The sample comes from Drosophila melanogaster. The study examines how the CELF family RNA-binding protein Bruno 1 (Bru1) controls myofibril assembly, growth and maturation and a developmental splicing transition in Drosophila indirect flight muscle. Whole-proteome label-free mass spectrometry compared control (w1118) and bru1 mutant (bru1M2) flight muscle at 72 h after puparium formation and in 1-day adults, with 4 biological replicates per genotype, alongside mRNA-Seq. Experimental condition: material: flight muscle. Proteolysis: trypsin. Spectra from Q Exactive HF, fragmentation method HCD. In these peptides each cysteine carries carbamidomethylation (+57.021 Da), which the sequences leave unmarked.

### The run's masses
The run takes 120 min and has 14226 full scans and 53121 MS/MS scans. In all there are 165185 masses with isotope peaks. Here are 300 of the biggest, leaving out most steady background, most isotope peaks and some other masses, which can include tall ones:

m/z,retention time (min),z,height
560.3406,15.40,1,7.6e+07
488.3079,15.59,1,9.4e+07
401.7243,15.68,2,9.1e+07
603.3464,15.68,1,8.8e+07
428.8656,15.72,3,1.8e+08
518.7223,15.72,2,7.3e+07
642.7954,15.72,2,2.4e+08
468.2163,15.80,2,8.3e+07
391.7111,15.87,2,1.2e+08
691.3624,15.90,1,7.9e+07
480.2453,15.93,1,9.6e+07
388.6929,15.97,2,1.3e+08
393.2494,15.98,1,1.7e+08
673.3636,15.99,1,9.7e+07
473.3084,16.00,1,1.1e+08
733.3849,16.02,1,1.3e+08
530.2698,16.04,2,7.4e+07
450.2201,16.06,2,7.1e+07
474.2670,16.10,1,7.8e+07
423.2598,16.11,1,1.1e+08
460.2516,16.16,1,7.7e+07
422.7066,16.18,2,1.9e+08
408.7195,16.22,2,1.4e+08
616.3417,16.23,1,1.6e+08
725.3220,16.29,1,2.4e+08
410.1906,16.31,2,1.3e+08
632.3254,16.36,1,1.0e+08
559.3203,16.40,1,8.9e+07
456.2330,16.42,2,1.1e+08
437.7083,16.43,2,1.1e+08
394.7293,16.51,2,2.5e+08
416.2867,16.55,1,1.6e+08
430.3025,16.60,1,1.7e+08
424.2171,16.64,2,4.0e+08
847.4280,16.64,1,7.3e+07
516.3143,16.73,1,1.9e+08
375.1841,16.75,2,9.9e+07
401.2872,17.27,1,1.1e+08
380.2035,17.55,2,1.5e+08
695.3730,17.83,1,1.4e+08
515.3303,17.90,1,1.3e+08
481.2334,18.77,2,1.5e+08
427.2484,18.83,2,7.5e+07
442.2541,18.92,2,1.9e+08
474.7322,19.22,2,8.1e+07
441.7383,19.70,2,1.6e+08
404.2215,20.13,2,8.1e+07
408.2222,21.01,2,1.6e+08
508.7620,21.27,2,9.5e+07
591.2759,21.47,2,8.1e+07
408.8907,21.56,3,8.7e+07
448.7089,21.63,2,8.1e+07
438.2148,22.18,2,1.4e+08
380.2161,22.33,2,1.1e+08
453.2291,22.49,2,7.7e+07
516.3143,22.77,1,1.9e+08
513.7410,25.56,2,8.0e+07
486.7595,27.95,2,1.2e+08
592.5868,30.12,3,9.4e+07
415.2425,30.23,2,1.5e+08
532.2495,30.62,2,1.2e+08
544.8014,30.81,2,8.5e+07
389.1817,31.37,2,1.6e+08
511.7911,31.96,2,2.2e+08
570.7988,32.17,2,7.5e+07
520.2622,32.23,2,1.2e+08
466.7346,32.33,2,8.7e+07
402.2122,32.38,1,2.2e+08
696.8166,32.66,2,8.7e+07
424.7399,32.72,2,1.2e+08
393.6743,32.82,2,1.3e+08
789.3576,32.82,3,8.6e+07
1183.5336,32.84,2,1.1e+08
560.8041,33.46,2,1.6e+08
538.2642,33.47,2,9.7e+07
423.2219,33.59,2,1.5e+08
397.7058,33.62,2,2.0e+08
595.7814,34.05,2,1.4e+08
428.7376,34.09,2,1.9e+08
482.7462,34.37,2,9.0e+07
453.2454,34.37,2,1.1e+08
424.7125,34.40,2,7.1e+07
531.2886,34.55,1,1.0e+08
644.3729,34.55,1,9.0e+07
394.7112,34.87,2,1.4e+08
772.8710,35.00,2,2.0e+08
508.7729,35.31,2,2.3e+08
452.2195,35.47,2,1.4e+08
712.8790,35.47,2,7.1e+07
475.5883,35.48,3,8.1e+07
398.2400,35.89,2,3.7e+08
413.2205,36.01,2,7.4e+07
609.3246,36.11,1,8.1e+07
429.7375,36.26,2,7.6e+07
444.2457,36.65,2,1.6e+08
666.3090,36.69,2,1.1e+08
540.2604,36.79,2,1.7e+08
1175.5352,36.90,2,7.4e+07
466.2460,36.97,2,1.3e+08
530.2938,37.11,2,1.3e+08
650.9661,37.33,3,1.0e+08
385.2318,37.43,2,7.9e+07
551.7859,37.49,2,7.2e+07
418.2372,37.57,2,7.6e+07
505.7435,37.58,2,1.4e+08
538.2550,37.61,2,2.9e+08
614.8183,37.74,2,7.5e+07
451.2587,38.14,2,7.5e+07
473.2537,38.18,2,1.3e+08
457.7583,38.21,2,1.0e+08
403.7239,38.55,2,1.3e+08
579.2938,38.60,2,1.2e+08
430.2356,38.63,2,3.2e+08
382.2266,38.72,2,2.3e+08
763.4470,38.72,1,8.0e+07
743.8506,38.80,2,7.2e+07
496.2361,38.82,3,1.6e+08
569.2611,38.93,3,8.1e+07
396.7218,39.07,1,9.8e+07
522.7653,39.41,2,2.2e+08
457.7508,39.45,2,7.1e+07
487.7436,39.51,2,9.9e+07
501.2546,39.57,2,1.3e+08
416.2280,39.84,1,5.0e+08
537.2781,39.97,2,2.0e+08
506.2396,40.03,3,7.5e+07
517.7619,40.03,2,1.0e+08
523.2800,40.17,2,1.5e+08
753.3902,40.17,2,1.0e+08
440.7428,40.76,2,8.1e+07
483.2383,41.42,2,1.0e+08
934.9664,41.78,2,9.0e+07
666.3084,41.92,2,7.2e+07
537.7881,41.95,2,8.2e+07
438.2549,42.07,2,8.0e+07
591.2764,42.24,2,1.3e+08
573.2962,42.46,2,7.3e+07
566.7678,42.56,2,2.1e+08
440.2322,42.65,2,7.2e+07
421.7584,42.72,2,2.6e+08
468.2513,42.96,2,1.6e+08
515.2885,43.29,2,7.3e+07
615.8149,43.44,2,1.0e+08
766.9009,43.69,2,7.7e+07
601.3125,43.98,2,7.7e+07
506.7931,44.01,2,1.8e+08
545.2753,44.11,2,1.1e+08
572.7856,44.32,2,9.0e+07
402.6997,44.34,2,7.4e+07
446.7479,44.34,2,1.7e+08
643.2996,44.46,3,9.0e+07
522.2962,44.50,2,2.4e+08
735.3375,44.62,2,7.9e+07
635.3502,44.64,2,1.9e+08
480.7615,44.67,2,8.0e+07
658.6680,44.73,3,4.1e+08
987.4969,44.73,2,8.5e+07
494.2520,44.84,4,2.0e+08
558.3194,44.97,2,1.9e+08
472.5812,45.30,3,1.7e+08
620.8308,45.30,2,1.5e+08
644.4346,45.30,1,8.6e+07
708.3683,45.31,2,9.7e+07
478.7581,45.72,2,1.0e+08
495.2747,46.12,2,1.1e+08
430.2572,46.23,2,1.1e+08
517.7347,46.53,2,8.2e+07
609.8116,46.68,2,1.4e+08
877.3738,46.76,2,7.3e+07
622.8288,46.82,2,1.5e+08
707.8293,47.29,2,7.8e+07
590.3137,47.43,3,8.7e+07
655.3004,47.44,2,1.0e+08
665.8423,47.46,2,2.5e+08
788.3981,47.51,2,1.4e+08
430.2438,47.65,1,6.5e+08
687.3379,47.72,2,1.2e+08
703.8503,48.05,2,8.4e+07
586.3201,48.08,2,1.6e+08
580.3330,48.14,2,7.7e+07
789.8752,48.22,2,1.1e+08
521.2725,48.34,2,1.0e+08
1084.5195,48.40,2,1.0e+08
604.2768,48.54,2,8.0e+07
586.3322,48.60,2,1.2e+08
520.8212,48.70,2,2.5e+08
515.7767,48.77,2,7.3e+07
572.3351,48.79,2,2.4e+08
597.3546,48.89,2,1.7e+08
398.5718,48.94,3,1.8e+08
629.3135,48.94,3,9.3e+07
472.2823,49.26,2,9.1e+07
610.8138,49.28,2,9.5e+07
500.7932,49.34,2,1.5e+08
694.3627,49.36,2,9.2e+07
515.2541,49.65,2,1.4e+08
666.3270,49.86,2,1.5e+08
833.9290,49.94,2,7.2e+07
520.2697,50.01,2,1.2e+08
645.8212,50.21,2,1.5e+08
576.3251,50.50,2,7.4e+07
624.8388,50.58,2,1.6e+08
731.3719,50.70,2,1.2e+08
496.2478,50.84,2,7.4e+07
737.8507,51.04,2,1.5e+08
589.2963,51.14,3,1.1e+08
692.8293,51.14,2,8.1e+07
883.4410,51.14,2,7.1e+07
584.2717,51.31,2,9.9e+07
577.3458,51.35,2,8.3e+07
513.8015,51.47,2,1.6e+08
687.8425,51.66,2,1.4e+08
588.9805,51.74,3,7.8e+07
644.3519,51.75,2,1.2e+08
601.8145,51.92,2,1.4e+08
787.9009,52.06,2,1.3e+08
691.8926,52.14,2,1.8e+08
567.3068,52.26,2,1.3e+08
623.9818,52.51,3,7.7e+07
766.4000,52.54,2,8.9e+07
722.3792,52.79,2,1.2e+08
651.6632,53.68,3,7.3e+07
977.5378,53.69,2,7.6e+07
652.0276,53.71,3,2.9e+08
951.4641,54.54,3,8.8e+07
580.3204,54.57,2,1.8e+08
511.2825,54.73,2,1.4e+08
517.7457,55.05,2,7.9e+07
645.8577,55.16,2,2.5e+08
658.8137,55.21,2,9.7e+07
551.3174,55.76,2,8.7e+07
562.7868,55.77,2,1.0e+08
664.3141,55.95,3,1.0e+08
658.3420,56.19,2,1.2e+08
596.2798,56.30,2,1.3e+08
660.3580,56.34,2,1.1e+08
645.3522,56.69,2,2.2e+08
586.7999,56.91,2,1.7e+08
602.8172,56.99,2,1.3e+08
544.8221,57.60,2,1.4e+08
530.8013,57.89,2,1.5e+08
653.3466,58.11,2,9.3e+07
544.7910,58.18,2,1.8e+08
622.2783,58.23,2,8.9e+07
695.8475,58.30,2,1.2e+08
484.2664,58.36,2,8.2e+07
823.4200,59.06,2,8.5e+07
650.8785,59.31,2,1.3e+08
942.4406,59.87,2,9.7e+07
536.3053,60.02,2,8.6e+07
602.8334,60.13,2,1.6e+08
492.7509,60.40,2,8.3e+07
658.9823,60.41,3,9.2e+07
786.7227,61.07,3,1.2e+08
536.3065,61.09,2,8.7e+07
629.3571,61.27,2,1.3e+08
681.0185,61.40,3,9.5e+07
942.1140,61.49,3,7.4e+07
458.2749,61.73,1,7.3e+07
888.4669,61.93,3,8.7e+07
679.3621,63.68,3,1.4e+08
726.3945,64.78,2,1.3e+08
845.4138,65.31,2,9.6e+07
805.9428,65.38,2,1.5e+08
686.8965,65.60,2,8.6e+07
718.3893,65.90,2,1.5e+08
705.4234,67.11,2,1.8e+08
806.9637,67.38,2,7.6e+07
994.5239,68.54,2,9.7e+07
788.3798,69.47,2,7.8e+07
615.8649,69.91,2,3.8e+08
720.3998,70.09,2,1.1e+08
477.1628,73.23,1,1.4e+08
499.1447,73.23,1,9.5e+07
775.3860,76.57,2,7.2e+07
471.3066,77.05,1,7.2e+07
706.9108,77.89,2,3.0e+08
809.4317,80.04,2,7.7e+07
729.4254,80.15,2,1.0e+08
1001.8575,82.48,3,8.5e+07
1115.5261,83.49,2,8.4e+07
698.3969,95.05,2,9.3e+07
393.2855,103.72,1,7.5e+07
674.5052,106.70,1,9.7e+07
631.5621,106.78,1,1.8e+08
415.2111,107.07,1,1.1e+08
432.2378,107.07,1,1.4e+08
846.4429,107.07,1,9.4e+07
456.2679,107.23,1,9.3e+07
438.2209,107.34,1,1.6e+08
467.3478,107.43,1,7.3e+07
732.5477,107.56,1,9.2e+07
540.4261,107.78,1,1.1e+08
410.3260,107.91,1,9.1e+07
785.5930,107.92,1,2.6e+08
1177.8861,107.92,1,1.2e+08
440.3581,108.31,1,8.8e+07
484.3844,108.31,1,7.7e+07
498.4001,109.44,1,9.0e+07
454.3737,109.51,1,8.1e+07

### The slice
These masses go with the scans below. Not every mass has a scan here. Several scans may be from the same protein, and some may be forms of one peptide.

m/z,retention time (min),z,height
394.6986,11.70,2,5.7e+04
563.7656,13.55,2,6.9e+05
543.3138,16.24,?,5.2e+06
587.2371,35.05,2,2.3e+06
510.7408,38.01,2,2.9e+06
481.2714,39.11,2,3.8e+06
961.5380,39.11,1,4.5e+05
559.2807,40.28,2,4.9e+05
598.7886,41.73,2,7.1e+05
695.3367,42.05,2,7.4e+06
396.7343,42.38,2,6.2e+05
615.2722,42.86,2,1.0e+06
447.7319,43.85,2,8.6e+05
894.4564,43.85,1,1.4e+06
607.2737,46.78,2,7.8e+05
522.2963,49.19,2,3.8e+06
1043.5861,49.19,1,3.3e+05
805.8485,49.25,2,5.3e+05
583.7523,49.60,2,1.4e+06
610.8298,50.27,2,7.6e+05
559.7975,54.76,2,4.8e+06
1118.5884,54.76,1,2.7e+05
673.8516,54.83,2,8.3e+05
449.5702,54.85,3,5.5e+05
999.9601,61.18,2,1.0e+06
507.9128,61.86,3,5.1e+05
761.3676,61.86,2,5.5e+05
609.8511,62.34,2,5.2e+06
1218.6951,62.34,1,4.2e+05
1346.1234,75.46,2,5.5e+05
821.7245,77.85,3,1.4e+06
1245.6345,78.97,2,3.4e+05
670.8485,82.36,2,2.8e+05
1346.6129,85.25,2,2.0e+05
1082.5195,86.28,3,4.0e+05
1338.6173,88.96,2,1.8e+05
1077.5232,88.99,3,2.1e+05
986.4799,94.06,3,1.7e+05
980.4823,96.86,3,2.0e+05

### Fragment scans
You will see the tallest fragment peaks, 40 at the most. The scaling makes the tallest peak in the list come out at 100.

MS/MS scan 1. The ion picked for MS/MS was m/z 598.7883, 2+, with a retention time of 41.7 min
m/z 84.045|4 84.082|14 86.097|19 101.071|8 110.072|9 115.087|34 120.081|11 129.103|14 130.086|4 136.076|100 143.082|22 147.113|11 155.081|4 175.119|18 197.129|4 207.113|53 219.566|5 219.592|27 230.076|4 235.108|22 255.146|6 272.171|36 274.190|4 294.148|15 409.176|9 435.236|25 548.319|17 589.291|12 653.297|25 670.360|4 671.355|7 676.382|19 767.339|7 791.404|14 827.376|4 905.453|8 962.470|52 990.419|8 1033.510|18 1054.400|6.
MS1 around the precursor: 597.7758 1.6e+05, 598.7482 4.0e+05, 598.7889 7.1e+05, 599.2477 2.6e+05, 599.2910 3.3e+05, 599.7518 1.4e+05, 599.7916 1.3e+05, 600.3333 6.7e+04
Best hit: YAGNDQLYPR (99%)
From: Glutathione S transferase E13, isoform A (GstE13, Q7JVI6)
Fragment assignments: 175.119 y(1) | 272.171 y(2) | 435.236 y(3) | 548.319 y(4) | 676.382 y(5) | 791.404 y(6) | 905.453 y(7) | 962.470 y(8) | 1033.510 y(9) | 235.108 b(2) | 255.146 y(2)-NH3 | 207.113 a(2) | 230.076 int ND | 84.045 imm(Q-NH3) | 86.097 imm(L/I) | 101.071 imm(Q) | 136.076 imm(Y)

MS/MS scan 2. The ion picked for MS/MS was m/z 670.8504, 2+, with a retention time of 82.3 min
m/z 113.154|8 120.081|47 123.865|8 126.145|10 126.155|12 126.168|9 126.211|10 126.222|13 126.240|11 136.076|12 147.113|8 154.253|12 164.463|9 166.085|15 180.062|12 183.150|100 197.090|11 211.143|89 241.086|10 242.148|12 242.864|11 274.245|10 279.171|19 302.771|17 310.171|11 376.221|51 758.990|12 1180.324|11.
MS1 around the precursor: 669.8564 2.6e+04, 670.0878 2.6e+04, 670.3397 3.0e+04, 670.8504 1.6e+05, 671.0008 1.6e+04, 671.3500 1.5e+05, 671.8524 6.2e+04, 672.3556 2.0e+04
Best hit: unassigned

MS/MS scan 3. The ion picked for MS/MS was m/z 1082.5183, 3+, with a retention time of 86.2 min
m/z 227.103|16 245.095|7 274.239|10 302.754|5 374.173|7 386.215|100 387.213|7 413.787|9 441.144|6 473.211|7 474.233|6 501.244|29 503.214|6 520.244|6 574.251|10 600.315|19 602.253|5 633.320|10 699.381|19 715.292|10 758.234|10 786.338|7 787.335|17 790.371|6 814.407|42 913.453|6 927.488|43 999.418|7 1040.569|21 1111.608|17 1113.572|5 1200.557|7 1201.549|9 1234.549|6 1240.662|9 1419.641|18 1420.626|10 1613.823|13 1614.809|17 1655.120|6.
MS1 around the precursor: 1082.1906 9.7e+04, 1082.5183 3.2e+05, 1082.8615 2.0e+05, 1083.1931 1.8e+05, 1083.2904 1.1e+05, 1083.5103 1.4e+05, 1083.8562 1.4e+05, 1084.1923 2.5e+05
Best hit: ALGYDLPM(ox)VEEGQPDPEFEAILDVVDPNR as its M+1 isotope (98%)
From: Spectrin alpha chain (alpha-Spec, P13395)
Fragment assignments: 386.215 y(3) | 501.244 y(4) | 600.315 y(5) | 699.381 y(6) | 814.407 y(7) | 927.488 y(8) | 1040.569 y(9) | 1111.608 y(10) | 1240.662 y(11) | 1613.823 y(14) | 913.453 y(16)(2+) | 520.244 b(5) | 633.320 b(6) | 1234.549 b(11) | 1419.641 b(13) | 227.103 int PE | 245.095 int PM(ox) | 374.173 int PEF | 473.211 int DLPM(ox) | 503.214 int PEFE | 574.251 int PEFEA | 602.253 int PM(ox)VEE | 715.292 int PDPEFE

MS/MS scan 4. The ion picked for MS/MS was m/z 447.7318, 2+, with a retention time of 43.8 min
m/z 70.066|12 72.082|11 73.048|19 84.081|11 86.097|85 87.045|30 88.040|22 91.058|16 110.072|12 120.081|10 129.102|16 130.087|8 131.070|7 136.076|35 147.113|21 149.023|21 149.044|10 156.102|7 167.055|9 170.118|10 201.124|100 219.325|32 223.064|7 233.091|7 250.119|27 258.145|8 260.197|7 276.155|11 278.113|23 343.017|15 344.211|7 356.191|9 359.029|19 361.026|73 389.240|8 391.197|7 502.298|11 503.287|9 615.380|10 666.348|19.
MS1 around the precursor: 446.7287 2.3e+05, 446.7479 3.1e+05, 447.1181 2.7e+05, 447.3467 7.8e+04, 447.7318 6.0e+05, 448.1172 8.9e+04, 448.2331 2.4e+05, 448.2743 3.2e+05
Best hit: DIYNIEK (99%)
From: AT14585p (mil, Q9VAZ1)
Fragment assignments: 147.113 y(1) | 276.155 y(2) | 389.240 y(3) | 503.287 y(4) | 666.348 y(5) | 129.102 y(1)-H2O | 130.087 y(1)-NH3 | 258.145 y(2)-H2O | 88.040 a(1) | 201.124 a(2) | 250.119 int YN-CO | 278.113 int YN | 391.197 int IYN | 84.081 imm(K-NH3) | 86.097 imm(L/I) | 136.076 imm(Y)

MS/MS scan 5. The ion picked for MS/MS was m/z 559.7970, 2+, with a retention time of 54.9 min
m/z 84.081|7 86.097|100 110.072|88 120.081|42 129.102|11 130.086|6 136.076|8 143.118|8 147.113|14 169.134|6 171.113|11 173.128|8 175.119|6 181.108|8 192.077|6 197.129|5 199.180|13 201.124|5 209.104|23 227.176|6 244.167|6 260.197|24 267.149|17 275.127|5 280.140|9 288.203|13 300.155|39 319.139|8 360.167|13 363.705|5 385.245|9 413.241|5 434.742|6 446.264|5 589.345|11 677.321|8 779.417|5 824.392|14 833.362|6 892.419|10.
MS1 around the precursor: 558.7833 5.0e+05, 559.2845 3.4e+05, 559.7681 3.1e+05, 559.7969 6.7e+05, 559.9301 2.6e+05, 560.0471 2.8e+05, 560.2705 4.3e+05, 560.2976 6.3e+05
Best hit: ILECLSDIR (90%)
From: AT14585p (mil, Q9VAZ1)
Fragment assignments: 175.119 y(1) | 288.203 y(2) | 892.419 y(7) | 227.176 b(2) | 199.180 a(2) | 86.097 imm(L/I)

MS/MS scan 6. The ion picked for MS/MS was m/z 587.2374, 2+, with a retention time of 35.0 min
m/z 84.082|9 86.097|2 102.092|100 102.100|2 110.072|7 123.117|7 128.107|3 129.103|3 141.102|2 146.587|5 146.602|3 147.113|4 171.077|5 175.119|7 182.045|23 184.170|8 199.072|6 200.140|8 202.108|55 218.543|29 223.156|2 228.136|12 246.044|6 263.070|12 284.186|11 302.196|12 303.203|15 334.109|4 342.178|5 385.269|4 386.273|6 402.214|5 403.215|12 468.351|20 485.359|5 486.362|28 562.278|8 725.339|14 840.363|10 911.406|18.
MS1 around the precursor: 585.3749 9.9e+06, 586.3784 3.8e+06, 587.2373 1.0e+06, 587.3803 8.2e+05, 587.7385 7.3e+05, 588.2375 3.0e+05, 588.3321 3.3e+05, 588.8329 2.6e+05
Best hit: DM(ox)ADYCVQR (90%)
From: Spectrin alpha chain (alpha-Spec, P13395)
Fragment assignments: 175.119 y(1) | 562.278 y(4) | 725.339 y(5) | 840.363 y(6) | 911.406 y(7) | 263.070 b(2) | 334.109 b(3) | 199.072 b(2)-CH4SO

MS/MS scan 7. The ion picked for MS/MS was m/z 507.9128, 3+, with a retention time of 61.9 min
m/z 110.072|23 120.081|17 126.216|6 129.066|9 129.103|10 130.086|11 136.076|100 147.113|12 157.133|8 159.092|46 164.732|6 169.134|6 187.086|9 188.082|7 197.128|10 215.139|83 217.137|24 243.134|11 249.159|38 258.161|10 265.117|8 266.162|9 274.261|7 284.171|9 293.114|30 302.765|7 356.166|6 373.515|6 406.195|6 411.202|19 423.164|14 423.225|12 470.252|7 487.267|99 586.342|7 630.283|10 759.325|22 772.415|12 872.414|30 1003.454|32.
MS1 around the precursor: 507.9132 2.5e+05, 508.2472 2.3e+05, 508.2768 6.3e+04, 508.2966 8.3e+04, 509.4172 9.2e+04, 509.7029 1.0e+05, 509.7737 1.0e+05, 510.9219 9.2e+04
Best hit: LYEIMLECWHK (99%)
From: Tyrosine-protein kinase Src42A (Src42A, Q9V9J3)
Fragment assignments: 147.113 y(1) | 284.171 y(2) | 470.252 y(3) | 630.283 y(4) | 759.325 y(5) | 872.414 y(6) | 1003.454 y(7) | 406.195 b(3) | 129.103 y(1)-H2O | 130.086 y(1)-NH3 | 266.162 y(2)-H2O | 249.159 a(2) | 215.139 int EI-CO | 243.134 int EI | 265.117 int YE-CO | 293.114 int YE | 110.072 imm(H) | 136.076 imm(Y) | 159.092 imm(W)

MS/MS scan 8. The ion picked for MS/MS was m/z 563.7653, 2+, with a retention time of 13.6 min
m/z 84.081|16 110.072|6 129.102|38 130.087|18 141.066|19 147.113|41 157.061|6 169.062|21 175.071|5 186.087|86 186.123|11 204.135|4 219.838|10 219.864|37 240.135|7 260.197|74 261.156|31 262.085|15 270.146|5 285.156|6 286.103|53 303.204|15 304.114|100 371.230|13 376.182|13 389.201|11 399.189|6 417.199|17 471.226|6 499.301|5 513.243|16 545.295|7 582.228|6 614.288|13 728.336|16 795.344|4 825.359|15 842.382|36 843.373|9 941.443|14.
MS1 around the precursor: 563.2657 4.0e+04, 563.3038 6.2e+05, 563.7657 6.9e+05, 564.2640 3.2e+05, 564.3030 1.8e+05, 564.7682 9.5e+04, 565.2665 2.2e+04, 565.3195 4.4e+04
Best hit: ANVNNTHDNK (99%)
From: Serine/threonine-protein phosphatase 2B catalytic subunit 3 (CanA-14F, Q9VXF1)
Fragment assignments: 147.113 y(1) | 261.156 y(2) | 376.182 y(3) | 728.336 y(6) | 842.382 y(7) | 941.443 y(8) | 471.226 y(8)(2+) | 186.087 b(2) | 285.156 b(3) | 513.243 b(5) | 614.288 b(6) | 129.102 y(1)-H2O | 130.087 y(1)-NH3 | 169.062 b(2)-NH3 | 84.081 imm(K-NH3) | 110.072 imm(H)

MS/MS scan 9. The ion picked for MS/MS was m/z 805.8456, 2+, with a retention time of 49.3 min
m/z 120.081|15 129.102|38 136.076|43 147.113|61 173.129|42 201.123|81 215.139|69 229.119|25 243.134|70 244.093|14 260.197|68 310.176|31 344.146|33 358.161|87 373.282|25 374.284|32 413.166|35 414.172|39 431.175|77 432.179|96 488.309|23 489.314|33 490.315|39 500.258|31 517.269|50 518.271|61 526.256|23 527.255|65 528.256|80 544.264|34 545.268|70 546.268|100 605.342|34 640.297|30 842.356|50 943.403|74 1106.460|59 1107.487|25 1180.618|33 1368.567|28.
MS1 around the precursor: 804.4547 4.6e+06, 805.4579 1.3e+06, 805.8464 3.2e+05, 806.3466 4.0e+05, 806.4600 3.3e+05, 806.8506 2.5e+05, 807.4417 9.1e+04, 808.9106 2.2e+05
Best hit: LEDFYTSDQSDYK (99%)
From: Tyrosine-protein kinase Src42A (Src42A, Q9V9J3)
Fragment assignments: 147.113 y(1) | 310.176 y(2) | 640.297 y(5) | 842.356 y(7) | 943.403 y(8) | 1106.460 y(9) | 1368.567 y(11) | 243.134 b(2) | 358.161 b(3) | 129.102 y(1)-H2O | 413.166 y(7)-NH3(2+) | 215.139 a(2) | 120.081 imm(F) | 136.076 imm(Y)

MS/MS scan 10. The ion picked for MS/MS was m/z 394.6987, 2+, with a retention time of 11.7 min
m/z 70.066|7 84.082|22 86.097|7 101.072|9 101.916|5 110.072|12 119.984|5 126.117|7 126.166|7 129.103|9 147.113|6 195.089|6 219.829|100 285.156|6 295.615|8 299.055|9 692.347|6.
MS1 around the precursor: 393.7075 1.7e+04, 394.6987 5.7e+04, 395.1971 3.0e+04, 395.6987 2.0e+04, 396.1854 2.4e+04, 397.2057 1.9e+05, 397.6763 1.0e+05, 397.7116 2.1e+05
Best hit: KSSHSDK (30%)
From: RE36502p (CG12877, Q5BIE2), if the peptide is right
Fragment assignments: 147.113 y(1) | 129.103 y(1)-H2O | 285.156 b(3)-H2O | 84.082 imm(K-NH3) | 110.072 imm(H)

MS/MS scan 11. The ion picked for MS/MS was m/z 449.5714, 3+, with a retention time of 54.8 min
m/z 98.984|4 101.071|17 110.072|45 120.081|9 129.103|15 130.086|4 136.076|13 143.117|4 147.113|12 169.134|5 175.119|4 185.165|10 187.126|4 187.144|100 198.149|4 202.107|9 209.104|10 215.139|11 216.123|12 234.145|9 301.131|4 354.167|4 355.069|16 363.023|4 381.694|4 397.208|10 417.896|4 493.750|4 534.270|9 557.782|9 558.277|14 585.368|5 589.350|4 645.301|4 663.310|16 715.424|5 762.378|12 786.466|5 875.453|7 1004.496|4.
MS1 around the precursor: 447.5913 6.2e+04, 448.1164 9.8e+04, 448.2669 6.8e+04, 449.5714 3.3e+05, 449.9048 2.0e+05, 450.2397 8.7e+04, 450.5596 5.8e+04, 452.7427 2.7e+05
Best hit: TLQELVEHYSK (99%)
From: Tyrosine-protein kinase Src42A (Src42A, Q9V9J3)
Fragment assignments: 147.113 y(1) | 234.145 y(2) | 397.208 y(3) | 534.270 y(4) | 663.310 y(5) | 762.378 y(6) | 381.694 y(6)(2+) | 875.453 y(7) | 1004.496 y(8) | 215.139 b(2) | 129.103 y(1)-H2O | 130.086 y(1)-NH3 | 645.301 y(5)-H2O | 493.750 y(8)-H2O(2+) | 557.782 y(9)-H2O(2+) | 558.277 y(9)-NH3(2+) | 187.144 a(2) | 301.131 int HY | 101.071 imm(Q) | 110.072 imm(H) | 136.076 imm(Y)

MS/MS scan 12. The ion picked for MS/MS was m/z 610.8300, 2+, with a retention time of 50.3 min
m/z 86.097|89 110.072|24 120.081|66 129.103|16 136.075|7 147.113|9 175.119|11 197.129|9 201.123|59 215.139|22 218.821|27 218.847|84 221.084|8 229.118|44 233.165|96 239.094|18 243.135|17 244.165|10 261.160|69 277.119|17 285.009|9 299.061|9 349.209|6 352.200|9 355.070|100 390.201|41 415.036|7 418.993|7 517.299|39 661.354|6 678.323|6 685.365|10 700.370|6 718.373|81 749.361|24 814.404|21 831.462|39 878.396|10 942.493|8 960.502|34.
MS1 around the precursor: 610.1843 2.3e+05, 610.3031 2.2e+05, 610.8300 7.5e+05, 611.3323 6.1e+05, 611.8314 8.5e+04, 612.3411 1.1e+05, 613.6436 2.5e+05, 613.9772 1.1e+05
Best hit: LFEIGGSPATTK (99%)
From: Serine/threonine-protein phosphatase 2B catalytic subunit 3 (CanA-14F, Q9VXF1)
Fragment assignments: 147.113 y(1) | 349.209 y(3) | 517.299 y(5) | 661.354 y(7) | 718.373 y(8) | 831.462 y(9) | 960.502 y(10) | 261.160 b(2) | 390.201 b(3) | 129.103 y(1)-H2O | 700.370 y(8)-H2O | 942.493 y(10)-H2O | 233.165 a(2) | 215.139 int EI-CO | 243.135 int EI | 277.119 int FE | 86.097 imm(L/I) | 120.081 imm(F)

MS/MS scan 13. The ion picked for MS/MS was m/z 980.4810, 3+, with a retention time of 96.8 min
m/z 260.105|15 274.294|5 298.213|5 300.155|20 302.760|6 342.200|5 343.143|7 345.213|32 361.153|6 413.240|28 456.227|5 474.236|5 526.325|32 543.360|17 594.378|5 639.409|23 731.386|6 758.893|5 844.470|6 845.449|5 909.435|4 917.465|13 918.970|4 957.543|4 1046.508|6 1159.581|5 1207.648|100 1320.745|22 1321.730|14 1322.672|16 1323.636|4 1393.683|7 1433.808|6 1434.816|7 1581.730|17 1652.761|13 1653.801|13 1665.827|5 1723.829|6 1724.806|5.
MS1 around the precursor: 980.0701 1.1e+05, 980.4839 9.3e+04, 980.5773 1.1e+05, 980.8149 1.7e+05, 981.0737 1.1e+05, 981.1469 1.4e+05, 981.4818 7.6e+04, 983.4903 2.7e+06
Best hit: MQTLIDMAAQIAAGMAYLESQNYIHR (90%)
From: Tyrosine-protein kinase Src42A (Src42A, Q9V9J3)
Fragment assignments: 917.465 y(7) | 1046.508 y(8) | 1159.581 y(9) | 1322.672 y(10) | 1393.683 y(11) | 1581.730 y(13) | 1652.761 y(14) | 1723.829 y(15) | 918.970 y(16)(2+) | 260.105 b(2) | 361.153 b(3) | 474.236 b(4) | 343.143 b(3)-H2O | 456.227 b(4)-H2O | 342.200 int LID
Likely also present: DIALLLLPFFSADGIVVR (2+, m/z 980.07): 300.155 b(3) | 413.240 b(4) | 526.325 b(5) | 543.360 y(5) | 639.409 b(6) | 1207.648 y(11) | 1433.808 y(13)

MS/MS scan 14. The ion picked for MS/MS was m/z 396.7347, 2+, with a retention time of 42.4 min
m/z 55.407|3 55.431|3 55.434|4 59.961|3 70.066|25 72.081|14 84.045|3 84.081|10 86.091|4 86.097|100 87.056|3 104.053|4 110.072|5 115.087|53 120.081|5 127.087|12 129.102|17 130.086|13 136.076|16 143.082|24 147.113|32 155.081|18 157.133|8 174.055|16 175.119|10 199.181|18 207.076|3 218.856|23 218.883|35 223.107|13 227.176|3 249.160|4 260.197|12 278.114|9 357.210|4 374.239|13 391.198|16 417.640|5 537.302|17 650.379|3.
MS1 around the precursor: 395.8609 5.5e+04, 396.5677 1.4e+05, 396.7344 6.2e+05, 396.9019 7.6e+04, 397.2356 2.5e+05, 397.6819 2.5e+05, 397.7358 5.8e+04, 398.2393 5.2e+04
Best hit: AALYNLK (99%)
From: Eukaryotic translation initiation factor 2A (eIF2A, Q9VNX8)
Fragment assignments: 147.113 y(1) | 260.197 y(2) | 374.239 y(3) | 537.302 y(4) | 650.379 y(5) | 143.082 b(2) | 129.102 y(1)-H2O | 130.086 y(1)-NH3 | 357.210 y(3)-NH3 | 115.087 a(2) | 278.114 int YN | 391.198 int LYN | 84.081 imm(K-NH3) | 86.097 imm(L/I) | 87.056 imm(N) | 136.076 imm(Y)

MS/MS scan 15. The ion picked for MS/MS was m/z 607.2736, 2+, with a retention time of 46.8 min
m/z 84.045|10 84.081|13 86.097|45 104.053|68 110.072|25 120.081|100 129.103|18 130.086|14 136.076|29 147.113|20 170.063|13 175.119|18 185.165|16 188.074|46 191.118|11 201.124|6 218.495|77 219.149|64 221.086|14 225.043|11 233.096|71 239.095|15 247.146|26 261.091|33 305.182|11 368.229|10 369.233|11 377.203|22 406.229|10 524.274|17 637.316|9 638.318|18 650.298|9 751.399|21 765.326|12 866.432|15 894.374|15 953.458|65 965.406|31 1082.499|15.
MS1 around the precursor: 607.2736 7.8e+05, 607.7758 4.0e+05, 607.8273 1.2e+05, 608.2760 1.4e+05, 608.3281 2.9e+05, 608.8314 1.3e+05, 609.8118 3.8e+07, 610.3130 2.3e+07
Best hit: MESDLNFTEK (99%)
From: AT14585p (mil, Q9VAZ1)
Fragment assignments: 147.113 y(1) | 377.203 y(3) | 524.274 y(4) | 638.318 y(5) | 751.399 y(6) | 866.432 y(7) | 953.458 y(8) | 1082.499 y(9) | 261.091 b(2) | 129.103 y(1)-H2O | 130.086 y(1)-NH3 | 233.096 a(2) | 84.045 imm(E-H2O) | 84.081 imm(K-NH3) | 86.097 imm(L/I) | 104.053 imm(M) | 120.081 imm(F)

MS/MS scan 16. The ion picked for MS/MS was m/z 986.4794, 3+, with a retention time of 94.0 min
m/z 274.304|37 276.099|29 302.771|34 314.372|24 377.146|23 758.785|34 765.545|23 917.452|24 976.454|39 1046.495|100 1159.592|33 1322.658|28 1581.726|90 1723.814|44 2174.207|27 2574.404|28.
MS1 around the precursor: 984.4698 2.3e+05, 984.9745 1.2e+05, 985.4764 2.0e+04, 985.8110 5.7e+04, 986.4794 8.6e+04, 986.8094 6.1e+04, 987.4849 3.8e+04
Best hit: M(ox)QTLIDMAAQIAAGMAYLESQNYIHR as its M+2 isotope (90%)
From: Tyrosine-protein kinase Src42A (Src42A, Q9V9J3)
Fragment assignments: 917.452 y(7) | 1046.495 y(8) | 1581.726 y(13) | 1723.814 y(15) | 276.099 b(2) | 377.146 b(3)

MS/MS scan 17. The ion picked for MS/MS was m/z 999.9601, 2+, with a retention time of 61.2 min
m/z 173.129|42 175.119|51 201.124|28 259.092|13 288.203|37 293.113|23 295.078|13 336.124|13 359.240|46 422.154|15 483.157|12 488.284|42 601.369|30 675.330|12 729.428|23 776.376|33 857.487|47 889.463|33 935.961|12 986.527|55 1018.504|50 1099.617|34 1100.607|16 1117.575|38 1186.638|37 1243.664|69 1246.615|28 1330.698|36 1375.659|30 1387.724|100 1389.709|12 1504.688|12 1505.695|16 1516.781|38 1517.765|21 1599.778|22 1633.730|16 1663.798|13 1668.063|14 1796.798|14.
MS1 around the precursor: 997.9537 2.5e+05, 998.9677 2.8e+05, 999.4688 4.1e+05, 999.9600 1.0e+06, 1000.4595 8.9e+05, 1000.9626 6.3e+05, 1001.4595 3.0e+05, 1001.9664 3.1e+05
Best hit: TSM(ox)M(ox)EGSGSLEQQLEALR (99%)
From: Spectrin alpha chain (alpha-Spec, P13395)
Fragment assignments: 175.119 y(1) | 288.203 y(2) | 359.240 y(3) | 488.284 y(4) | 601.369 y(5) | 729.428 y(6) | 857.487 y(7) | 986.527 y(8) | 1099.617 y(9) | 1186.638 y(10) | 1243.664 y(11) | 1330.698 y(12) | 1387.724 y(13) | 1516.781 y(14) | 1663.798 y(15) | 336.124 b(3) | 483.157 b(4) | 173.129 int SL-CO | 201.124 int SL | 295.078 int M(ox)M(ox)

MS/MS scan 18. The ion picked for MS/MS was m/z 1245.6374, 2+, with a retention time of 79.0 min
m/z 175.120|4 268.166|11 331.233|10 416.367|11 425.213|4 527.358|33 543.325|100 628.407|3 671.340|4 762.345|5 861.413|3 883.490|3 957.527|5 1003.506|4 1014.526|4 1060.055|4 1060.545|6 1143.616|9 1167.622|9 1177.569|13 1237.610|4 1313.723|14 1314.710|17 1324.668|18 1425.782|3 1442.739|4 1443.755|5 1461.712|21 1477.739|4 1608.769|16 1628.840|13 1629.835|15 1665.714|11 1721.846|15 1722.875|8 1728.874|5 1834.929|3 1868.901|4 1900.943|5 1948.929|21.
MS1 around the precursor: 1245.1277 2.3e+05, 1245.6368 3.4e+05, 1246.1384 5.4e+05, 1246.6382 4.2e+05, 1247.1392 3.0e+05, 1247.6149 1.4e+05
Best hit: LGSGQFGDVWEGLWNNTTPVAIK as its M+1 isotope (80%)
From: Tyrosine-protein kinase Src42A (Src42A, Q9V9J3), if the peptide is right
Fragment assignments: 331.233 y(3) | 527.358 y(5) | 628.407 y(6) | 957.527 y(9) | 1143.616 y(10) | 1313.723 y(12) | 1442.739 y(13) | 1628.840 y(14) | 762.345 b(8) | 861.413 b(9) | 425.213 b(5)-H2O | 268.166 int PVA | 1629.835 y(14) M+1

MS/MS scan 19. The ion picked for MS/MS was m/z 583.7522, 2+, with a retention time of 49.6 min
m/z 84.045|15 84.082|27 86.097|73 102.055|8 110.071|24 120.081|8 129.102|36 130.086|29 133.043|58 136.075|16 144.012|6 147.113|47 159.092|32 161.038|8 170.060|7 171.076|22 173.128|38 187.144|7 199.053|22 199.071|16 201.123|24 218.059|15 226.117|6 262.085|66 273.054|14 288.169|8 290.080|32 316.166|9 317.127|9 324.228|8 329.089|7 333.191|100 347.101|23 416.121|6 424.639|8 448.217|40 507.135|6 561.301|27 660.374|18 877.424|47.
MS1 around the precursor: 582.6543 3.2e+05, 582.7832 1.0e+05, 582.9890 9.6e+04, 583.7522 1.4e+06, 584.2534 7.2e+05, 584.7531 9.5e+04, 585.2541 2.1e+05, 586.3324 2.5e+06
Best hit: CEGCVIDWK (99%)
From: AT14585p (mil, Q9VAZ1)
Fragment assignments: 147.113 y(1) | 333.191 y(2) | 448.217 y(3) | 561.301 y(4) | 660.374 y(5) | 877.424 y(7) | 290.080 b(2) | 347.101 b(3) | 507.135 b(4) | 129.102 y(1)-H2O | 130.086 y(1)-NH3 | 316.166 y(2)-NH3 | 329.089 b(3)-H2O | 133.043 a(1) | 262.085 a(2) | 218.059 int GC | 317.127 int GCV | 84.045 imm(E-H2O) | 84.082 imm(K-NH3) | 86.097 imm(L/I) | 102.055 imm(E) | 159.092 imm(W)

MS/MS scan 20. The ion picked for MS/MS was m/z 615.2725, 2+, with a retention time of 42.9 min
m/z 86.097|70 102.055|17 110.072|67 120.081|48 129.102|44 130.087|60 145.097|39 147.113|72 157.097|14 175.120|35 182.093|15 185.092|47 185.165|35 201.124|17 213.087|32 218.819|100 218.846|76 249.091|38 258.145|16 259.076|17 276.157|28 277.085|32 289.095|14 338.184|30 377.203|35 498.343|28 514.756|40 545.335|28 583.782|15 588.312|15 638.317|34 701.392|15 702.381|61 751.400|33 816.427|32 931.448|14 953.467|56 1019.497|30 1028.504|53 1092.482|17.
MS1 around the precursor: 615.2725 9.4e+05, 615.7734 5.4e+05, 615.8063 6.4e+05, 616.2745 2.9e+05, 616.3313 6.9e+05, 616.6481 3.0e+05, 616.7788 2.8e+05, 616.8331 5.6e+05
Against scan 15, this peptide measures about 16.00 Da heavier. The peaks in common include that scan's y(1), y(3), y(5), y(6) and y(8). Shifted by that mass: that scan's b(2) to 277.085.
Best hit: M(ox)ESDLNFTEK (99%)
From: AT14585p (mil, Q9VAZ1)
Fragment assignments: 147.113 y(1) | 276.157 y(2) | 377.203 y(3) | 638.317 y(5) | 751.400 y(6) | 953.467 y(8) | 277.085 b(2) | 129.102 y(1)-H2O | 130.087 y(1)-NH3 | 258.145 y(2)-H2O | 213.087 b(2)-CH4SO | 259.076 b(2)-H2O | 249.091 a(2) | 86.097 imm(L/I) | 102.055 imm(E) | 120.081 imm(F)

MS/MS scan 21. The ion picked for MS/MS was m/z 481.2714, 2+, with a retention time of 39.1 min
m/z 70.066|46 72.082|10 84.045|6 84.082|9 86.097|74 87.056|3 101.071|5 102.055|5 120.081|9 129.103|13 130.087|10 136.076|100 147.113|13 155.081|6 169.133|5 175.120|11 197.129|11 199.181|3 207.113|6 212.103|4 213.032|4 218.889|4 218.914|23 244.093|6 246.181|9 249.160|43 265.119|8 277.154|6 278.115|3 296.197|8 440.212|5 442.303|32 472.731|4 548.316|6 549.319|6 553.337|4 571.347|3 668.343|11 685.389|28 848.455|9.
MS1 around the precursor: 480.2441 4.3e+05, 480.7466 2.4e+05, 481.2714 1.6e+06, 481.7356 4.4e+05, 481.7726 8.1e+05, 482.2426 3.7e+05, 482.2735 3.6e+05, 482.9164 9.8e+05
Best hit: LYNEPVVK (99%)
From: AT14585p (mil, Q9VAZ1)
Fragment assignments: 147.113 y(1) | 246.181 y(2) | 442.303 y(4) | 571.347 y(5) | 685.389 y(6) | 848.455 y(7) | 277.154 b(2) | 129.103 y(1)-H2O | 130.087 y(1)-NH3 | 553.337 y(5)-H2O | 249.160 a(2) | 169.133 int PV-CO | 197.129 int PV | 244.093 int NE | 278.115 int YN | 296.197 int PVV | 440.212 int NEPV | 70.066 imm(P) | 72.082 imm(V) | 84.045 imm(E-H2O) | 84.082 imm(K-NH3) | 86.097 imm(L/I) | 87.056 imm(N) | 102.055 imm(E) | 136.076 imm(Y)

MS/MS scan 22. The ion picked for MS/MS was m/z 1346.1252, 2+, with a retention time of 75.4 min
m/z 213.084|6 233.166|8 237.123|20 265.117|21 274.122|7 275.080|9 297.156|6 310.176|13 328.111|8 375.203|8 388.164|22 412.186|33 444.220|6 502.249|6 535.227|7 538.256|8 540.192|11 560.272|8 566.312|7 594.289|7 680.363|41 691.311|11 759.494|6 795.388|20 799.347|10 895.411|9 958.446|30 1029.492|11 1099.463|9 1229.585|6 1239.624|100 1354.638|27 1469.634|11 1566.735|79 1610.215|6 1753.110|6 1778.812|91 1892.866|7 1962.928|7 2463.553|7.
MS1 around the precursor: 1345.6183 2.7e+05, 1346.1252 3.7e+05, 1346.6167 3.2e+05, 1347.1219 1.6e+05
Best hit: TYFLNCLPDPDDPLAYDGAEIYK as its M+1 isotope (99%)
From: AT14585p (mil, Q9VAZ1)
Fragment assignments: 310.176 y(2) | 680.363 y(6) | 795.388 y(7) | 958.446 y(8) | 1029.492 y(9) | 1239.624 y(11) | 1354.638 y(12) | 1566.735 y(14) | 1778.812 y(16) | 265.117 b(2) | 412.186 b(3) | 799.347 b(6) | 895.411 b(7)-NH3 | 237.123 a(2) | 274.122 int CL | 275.080 int NC | 328.111 int DPD | 375.203 int FLN | 388.164 int LNC | 540.192 int PDPDD | 560.272 int PLAYD

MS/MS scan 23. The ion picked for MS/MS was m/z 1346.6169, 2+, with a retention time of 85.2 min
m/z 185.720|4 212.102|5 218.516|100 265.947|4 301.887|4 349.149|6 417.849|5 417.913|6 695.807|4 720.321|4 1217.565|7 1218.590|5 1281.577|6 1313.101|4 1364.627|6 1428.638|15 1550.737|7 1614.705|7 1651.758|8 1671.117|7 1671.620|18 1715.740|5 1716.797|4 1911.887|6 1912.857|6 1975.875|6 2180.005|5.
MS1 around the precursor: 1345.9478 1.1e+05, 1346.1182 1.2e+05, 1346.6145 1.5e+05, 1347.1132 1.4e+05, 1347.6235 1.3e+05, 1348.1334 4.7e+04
Best hit: SFNVGPNPYTWFTM(ox)EALEETWR as its M+1 isotope (90%)
From: Spectrin alpha chain (alpha-Spec, P13395)
Fragment assignments: 720.321 y(5) | 1281.577 y(10) | 1428.638 y(11) | 1614.705 y(12) | 1715.740 y(13) | 1975.875 y(15) | 349.149 b(3) | 1217.565 y(10)-CH4SO | 1651.758 y(13)-CH4SO | 1911.887 y(15)-CH4SO | 2180.005 y(18)-CH4SO

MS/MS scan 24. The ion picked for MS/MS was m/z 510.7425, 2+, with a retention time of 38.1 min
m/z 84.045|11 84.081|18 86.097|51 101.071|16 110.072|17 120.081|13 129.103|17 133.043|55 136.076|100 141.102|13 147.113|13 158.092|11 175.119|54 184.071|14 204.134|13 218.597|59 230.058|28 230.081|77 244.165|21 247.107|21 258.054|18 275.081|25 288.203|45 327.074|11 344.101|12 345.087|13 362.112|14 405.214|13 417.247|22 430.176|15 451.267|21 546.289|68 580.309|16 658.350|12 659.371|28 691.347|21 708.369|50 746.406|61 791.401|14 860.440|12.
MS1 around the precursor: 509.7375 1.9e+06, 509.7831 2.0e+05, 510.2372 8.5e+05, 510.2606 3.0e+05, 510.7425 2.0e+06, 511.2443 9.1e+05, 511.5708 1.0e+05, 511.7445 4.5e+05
Best hit: CNSIEEIR (99%)
From: Spectrin alpha chain (alpha-Spec, P13395)
Fragment assignments: 175.119 y(1) | 288.203 y(2) | 417.247 y(3) | 546.289 y(4) | 659.371 y(5) | 746.406 y(6) | 860.440 y(7) | 275.081 b(2) | 362.112 b(3) | 158.092 y(1)-NH3 | 258.054 b(2)-NH3 | 344.101 b(3)-H2O | 345.087 b(3)-NH3 | 133.043 a(1) | 84.045 imm(E-H2O) | 86.097 imm(L/I)

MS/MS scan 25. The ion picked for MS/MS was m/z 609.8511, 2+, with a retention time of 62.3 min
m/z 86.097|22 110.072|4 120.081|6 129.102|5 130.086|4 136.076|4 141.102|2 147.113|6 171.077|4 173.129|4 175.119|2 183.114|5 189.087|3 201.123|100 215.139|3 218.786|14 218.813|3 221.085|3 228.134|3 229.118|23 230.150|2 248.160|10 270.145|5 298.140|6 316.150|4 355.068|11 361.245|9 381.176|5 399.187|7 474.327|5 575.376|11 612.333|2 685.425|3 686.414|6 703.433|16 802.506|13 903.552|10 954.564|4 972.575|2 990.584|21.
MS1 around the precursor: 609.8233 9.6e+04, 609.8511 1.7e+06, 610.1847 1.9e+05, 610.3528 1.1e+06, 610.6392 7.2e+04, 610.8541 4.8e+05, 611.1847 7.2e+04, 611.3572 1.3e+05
Best hit: DLSTVQTLLTK (99%)
From: Spectrin alpha chain (alpha-Spec, P13395)
Fragment assignments: 147.113 y(1) | 248.160 y(2) | 361.245 y(3) | 474.327 y(4) | 575.376 y(5) | 703.433 y(6) | 802.506 y(7) | 903.552 y(8) | 990.584 y(9) | 229.118 b(2) | 316.150 b(3) | 129.102 y(1)-H2O | 130.086 y(1)-NH3 | 230.150 y(2)-H2O | 685.425 y(6)-H2O | 686.414 y(6)-NH3 | 972.575 y(9)-H2O | 298.140 b(3)-H2O | 399.187 b(4)-H2O | 201.123 a(2) | 171.077 int ST-H2O | 189.087 int ST | 215.139 int TL | 228.134 int VQ | 86.097 imm(L/I)

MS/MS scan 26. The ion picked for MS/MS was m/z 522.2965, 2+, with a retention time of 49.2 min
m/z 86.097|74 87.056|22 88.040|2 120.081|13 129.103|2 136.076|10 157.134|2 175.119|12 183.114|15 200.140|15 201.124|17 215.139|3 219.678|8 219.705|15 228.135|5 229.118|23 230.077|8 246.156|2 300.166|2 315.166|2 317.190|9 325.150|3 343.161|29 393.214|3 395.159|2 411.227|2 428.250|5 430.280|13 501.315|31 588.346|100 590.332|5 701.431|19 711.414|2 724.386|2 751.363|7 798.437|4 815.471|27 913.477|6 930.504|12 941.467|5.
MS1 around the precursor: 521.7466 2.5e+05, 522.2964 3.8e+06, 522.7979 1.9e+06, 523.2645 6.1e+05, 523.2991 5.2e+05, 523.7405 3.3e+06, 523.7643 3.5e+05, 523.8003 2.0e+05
Best hit: LDNLSALAAR (99%)
From: Spectrin alpha chain (alpha-Spec, P13395)
Fragment assignments: 175.119 y(1) | 246.156 y(2) | 317.190 y(3) | 430.280 y(4) | 501.315 y(5) | 588.346 y(6) | 701.431 y(7) | 815.471 y(8) | 930.504 y(9) | 229.118 b(2) | 343.161 b(3) | 798.437 b(8) | 300.166 y(3)-NH3 | 913.477 y(9)-NH3 | 325.150 b(3)-H2O | 201.124 a(2) | 315.166 a(3) | 200.140 int NL-CO | 228.135 int NL | 230.077 int DN | 86.097 imm(L/I) | 87.056 imm(N) | 88.040 imm(D)

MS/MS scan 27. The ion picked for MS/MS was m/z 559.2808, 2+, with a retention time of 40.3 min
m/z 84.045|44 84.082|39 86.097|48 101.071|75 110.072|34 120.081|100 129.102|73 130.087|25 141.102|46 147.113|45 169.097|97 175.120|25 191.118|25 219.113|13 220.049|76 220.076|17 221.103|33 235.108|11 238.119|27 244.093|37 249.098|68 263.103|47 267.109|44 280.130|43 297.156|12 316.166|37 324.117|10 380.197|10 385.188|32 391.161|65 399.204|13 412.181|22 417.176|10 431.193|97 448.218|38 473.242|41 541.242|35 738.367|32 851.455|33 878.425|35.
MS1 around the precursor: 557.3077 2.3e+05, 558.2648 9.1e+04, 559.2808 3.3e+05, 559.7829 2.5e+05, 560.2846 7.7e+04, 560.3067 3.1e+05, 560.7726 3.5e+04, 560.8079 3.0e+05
Best hit: EHLSEEFVK (90%)
From: Glutathione S transferase E13, isoform A (GstE13, Q7JVI6)
Fragment assignments: 147.113 y(1) | 738.367 y(6) | 851.455 y(7) | 267.109 b(2) | 380.197 b(3) | 129.102 y(1)-H2O | 130.087 y(1)-NH3 | 249.098 b(2)-H2O | 84.045 imm(E-H2O) | 84.082 imm(K-NH3) | 86.097 imm(L/I) | 110.072 imm(H) | 120.081 imm(F)

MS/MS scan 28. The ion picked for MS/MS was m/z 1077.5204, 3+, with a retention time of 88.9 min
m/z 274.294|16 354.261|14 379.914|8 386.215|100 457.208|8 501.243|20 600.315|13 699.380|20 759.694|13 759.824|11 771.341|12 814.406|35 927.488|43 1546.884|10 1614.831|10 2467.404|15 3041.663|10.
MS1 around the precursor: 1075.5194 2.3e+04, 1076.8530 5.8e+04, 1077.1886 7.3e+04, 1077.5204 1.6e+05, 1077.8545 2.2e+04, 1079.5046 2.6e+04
Best hit: ALGYDLPMVEEGQPDPEFEAILDVVDPNR as its M+2 isotope (60%)
From: Spectrin alpha chain (alpha-Spec, P13395), if the peptide is right
Fragment assignments: 386.215 y(3) | 501.243 y(4) | 600.315 y(5) | 699.380 y(6) | 814.406 y(7) | 927.488 y(8)

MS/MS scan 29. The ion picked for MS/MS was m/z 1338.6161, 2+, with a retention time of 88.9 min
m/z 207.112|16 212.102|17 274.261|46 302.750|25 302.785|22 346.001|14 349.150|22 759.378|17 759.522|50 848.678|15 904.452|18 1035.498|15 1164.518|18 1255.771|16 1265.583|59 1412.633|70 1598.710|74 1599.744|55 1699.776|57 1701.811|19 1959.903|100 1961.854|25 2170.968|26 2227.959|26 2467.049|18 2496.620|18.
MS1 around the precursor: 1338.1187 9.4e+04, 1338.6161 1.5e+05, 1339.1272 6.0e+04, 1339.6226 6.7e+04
Best hit: SFNVGPNPYTWFTMEALEETWR as its M+1 isotope (85%)
From: Spectrin alpha chain (alpha-Spec, P13395)
Fragment assignments: 904.452 y(7) | 1164.518 y(9) | 1265.583 y(10) | 1412.633 y(11) | 1598.710 y(12) | 1699.776 y(13) | 1959.903 y(15) | 2170.968 y(17) | 349.150 b(3) | 207.112 a(2) | 212.102 int PN

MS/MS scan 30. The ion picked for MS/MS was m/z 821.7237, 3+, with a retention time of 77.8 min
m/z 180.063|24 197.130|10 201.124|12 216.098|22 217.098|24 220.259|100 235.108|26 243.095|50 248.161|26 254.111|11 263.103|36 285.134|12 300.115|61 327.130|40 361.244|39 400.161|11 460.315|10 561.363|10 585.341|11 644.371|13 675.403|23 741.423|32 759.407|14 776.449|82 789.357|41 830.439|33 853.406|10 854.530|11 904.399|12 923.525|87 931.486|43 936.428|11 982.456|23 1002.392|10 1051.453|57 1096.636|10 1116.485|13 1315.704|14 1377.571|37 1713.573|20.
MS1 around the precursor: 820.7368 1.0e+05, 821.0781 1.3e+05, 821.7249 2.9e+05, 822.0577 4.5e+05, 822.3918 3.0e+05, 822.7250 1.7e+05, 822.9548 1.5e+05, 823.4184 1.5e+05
Best hit: FDIEFHFDPNDYFTNTVLTK (99%)
From: AT14585p (mil, Q9VAZ1)
Fragment assignments: 248.161 y(2) | 361.244 y(3) | 460.315 y(4) | 561.363 y(5) | 675.403 y(6) | 776.449 y(7) | 923.525 y(8) | 263.103 b(2) | 789.357 b(6) | 936.428 b(7) | 1051.453 b(8) | 1377.571 b(11) | 235.108 a(2) | 201.124 int TV | 216.098 int TN | 285.134 int FH | 327.130 int DPN | 400.161 int HFD

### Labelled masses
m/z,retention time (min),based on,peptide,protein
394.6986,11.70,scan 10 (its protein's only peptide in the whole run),KSSHSDK (only a guess),"RE36502p (Q5BIE2), if the peptide is right (rests on one peptide)"
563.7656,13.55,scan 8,ANVNNTHDNK,CanA-14F
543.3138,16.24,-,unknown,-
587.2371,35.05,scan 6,DM(ox)ADYCVQR,alpha-Spec
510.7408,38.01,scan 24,CNSIEEIR,alpha-Spec
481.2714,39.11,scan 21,LYNEPVVK,mil
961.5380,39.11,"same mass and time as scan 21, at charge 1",LYNEPVVK,mil
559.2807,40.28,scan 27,EHLSEEFVK,GstE13
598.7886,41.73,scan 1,YAGNDQLYPR,GstE13
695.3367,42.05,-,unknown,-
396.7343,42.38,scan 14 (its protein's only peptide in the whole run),AALYNLK,eIF2A (rests on one peptide)
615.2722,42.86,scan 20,M(ox)ESDLNFTEK,mil
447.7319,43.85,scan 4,DIYNIEK,mil
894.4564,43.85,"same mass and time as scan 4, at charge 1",DIYNIEK,mil
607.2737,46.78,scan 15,MESDLNFTEK,mil
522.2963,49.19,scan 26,LDNLSALAAR,alpha-Spec
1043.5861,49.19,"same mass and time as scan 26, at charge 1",LDNLSALAAR,alpha-Spec
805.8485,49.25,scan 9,LEDFYTSDQSDYK,Src42A
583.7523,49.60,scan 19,CEGCVIDWK,mil
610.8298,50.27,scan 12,LFEIGGSPATTK,CanA-14F
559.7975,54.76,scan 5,ILECLSDIR,mil
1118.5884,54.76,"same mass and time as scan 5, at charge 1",ILECLSDIR,mil
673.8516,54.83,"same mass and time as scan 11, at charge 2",TLQELVEHYSK,Src42A
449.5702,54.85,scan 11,TLQELVEHYSK,Src42A
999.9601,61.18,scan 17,TSM(ox)M(ox)EGSGSLEQQLEALR,alpha-Spec
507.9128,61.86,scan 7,LYEIMLECWHK,Src42A
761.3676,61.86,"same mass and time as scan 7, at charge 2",LYEIMLECWHK,Src42A
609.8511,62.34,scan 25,DLSTVQTLLTK,alpha-Spec
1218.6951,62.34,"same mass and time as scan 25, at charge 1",DLSTVQTLLTK,alpha-Spec
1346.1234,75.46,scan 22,TYFLNCLPDPDDPLAYDGAEIYK as its M+1 isotope,mil
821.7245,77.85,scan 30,FDIEFHFDPNDYFTNTVLTK,mil
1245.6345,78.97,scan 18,LGSGQFGDVWEGLWNNTTPVAIK as its M+1 isotope (uncertain),"Src42A, if the peptide is right"
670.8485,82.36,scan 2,unknown,-
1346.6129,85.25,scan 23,SFNVGPNPYTWFTM(ox)EALEETWR as its M+1 isotope,alpha-Spec
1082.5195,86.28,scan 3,ALGYDLPM(ox)VEEGQPDPEFEAILDVVDPNR as its M+1 isotope,alpha-Spec
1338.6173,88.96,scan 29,SFNVGPNPYTWFTMEALEETWR as its M+1 isotope,alpha-Spec
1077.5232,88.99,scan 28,ALGYDLPMVEEGQPDPEFEAILDVVDPNR as its M+2 isotope (uncertain),"alpha-Spec, if the peptide is right"
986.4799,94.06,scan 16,M(ox)QTLIDMAAQIAAGMAYLESQNYIHR as its M+2 isotope,Src42A
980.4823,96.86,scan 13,MQTLIDMAAQIAAGMAYLESQNYIHR,Src42A

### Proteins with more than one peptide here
- Scans 1 and 27: 2 peptides of Glutathione S transferase E13, isoform A (GstE13, Q7JVI6). These scans cover residues 40-48 and 80-89 of its 226 residues.
- Scans 3, 6, 17, 23, 24, 25, 26 and 29: 7 peptides of Spectrin alpha chain (alpha-Spec, P13395). These scans cover residues 1906-1915, 1955-1965, 2068-2075, 2107-2128, 2174-2191, 2296-2324 and 2378-2386 of its 2415 residues. Scan 28 may belong here too.
- Scans 4, 5, 15, 19, 20, 21, 22 and 30: 7 peptides of AT14585p (mil, Q9VAZ1). These scans cover residues 20-29, 54-60, 117-125 and 128-187 of its 283 residues.
- Scans 7, 9, 11, 13 and 16: 4 peptides of Tyrosine-protein kinase Src42A (Src42A, Q9V9J3). These scans cover residues 199-209, 344-369, 475-485 and 500-512 of its 517 residues. Scan 18 may belong here too.
- Scans 8 and 12: 2 peptides of Serine/threonine-protein phosphatase 2B catalytic subunit 3 (CanA-14F, Q9VXF1). These scans cover residues 29-38 and 175-186 of its 584 residues.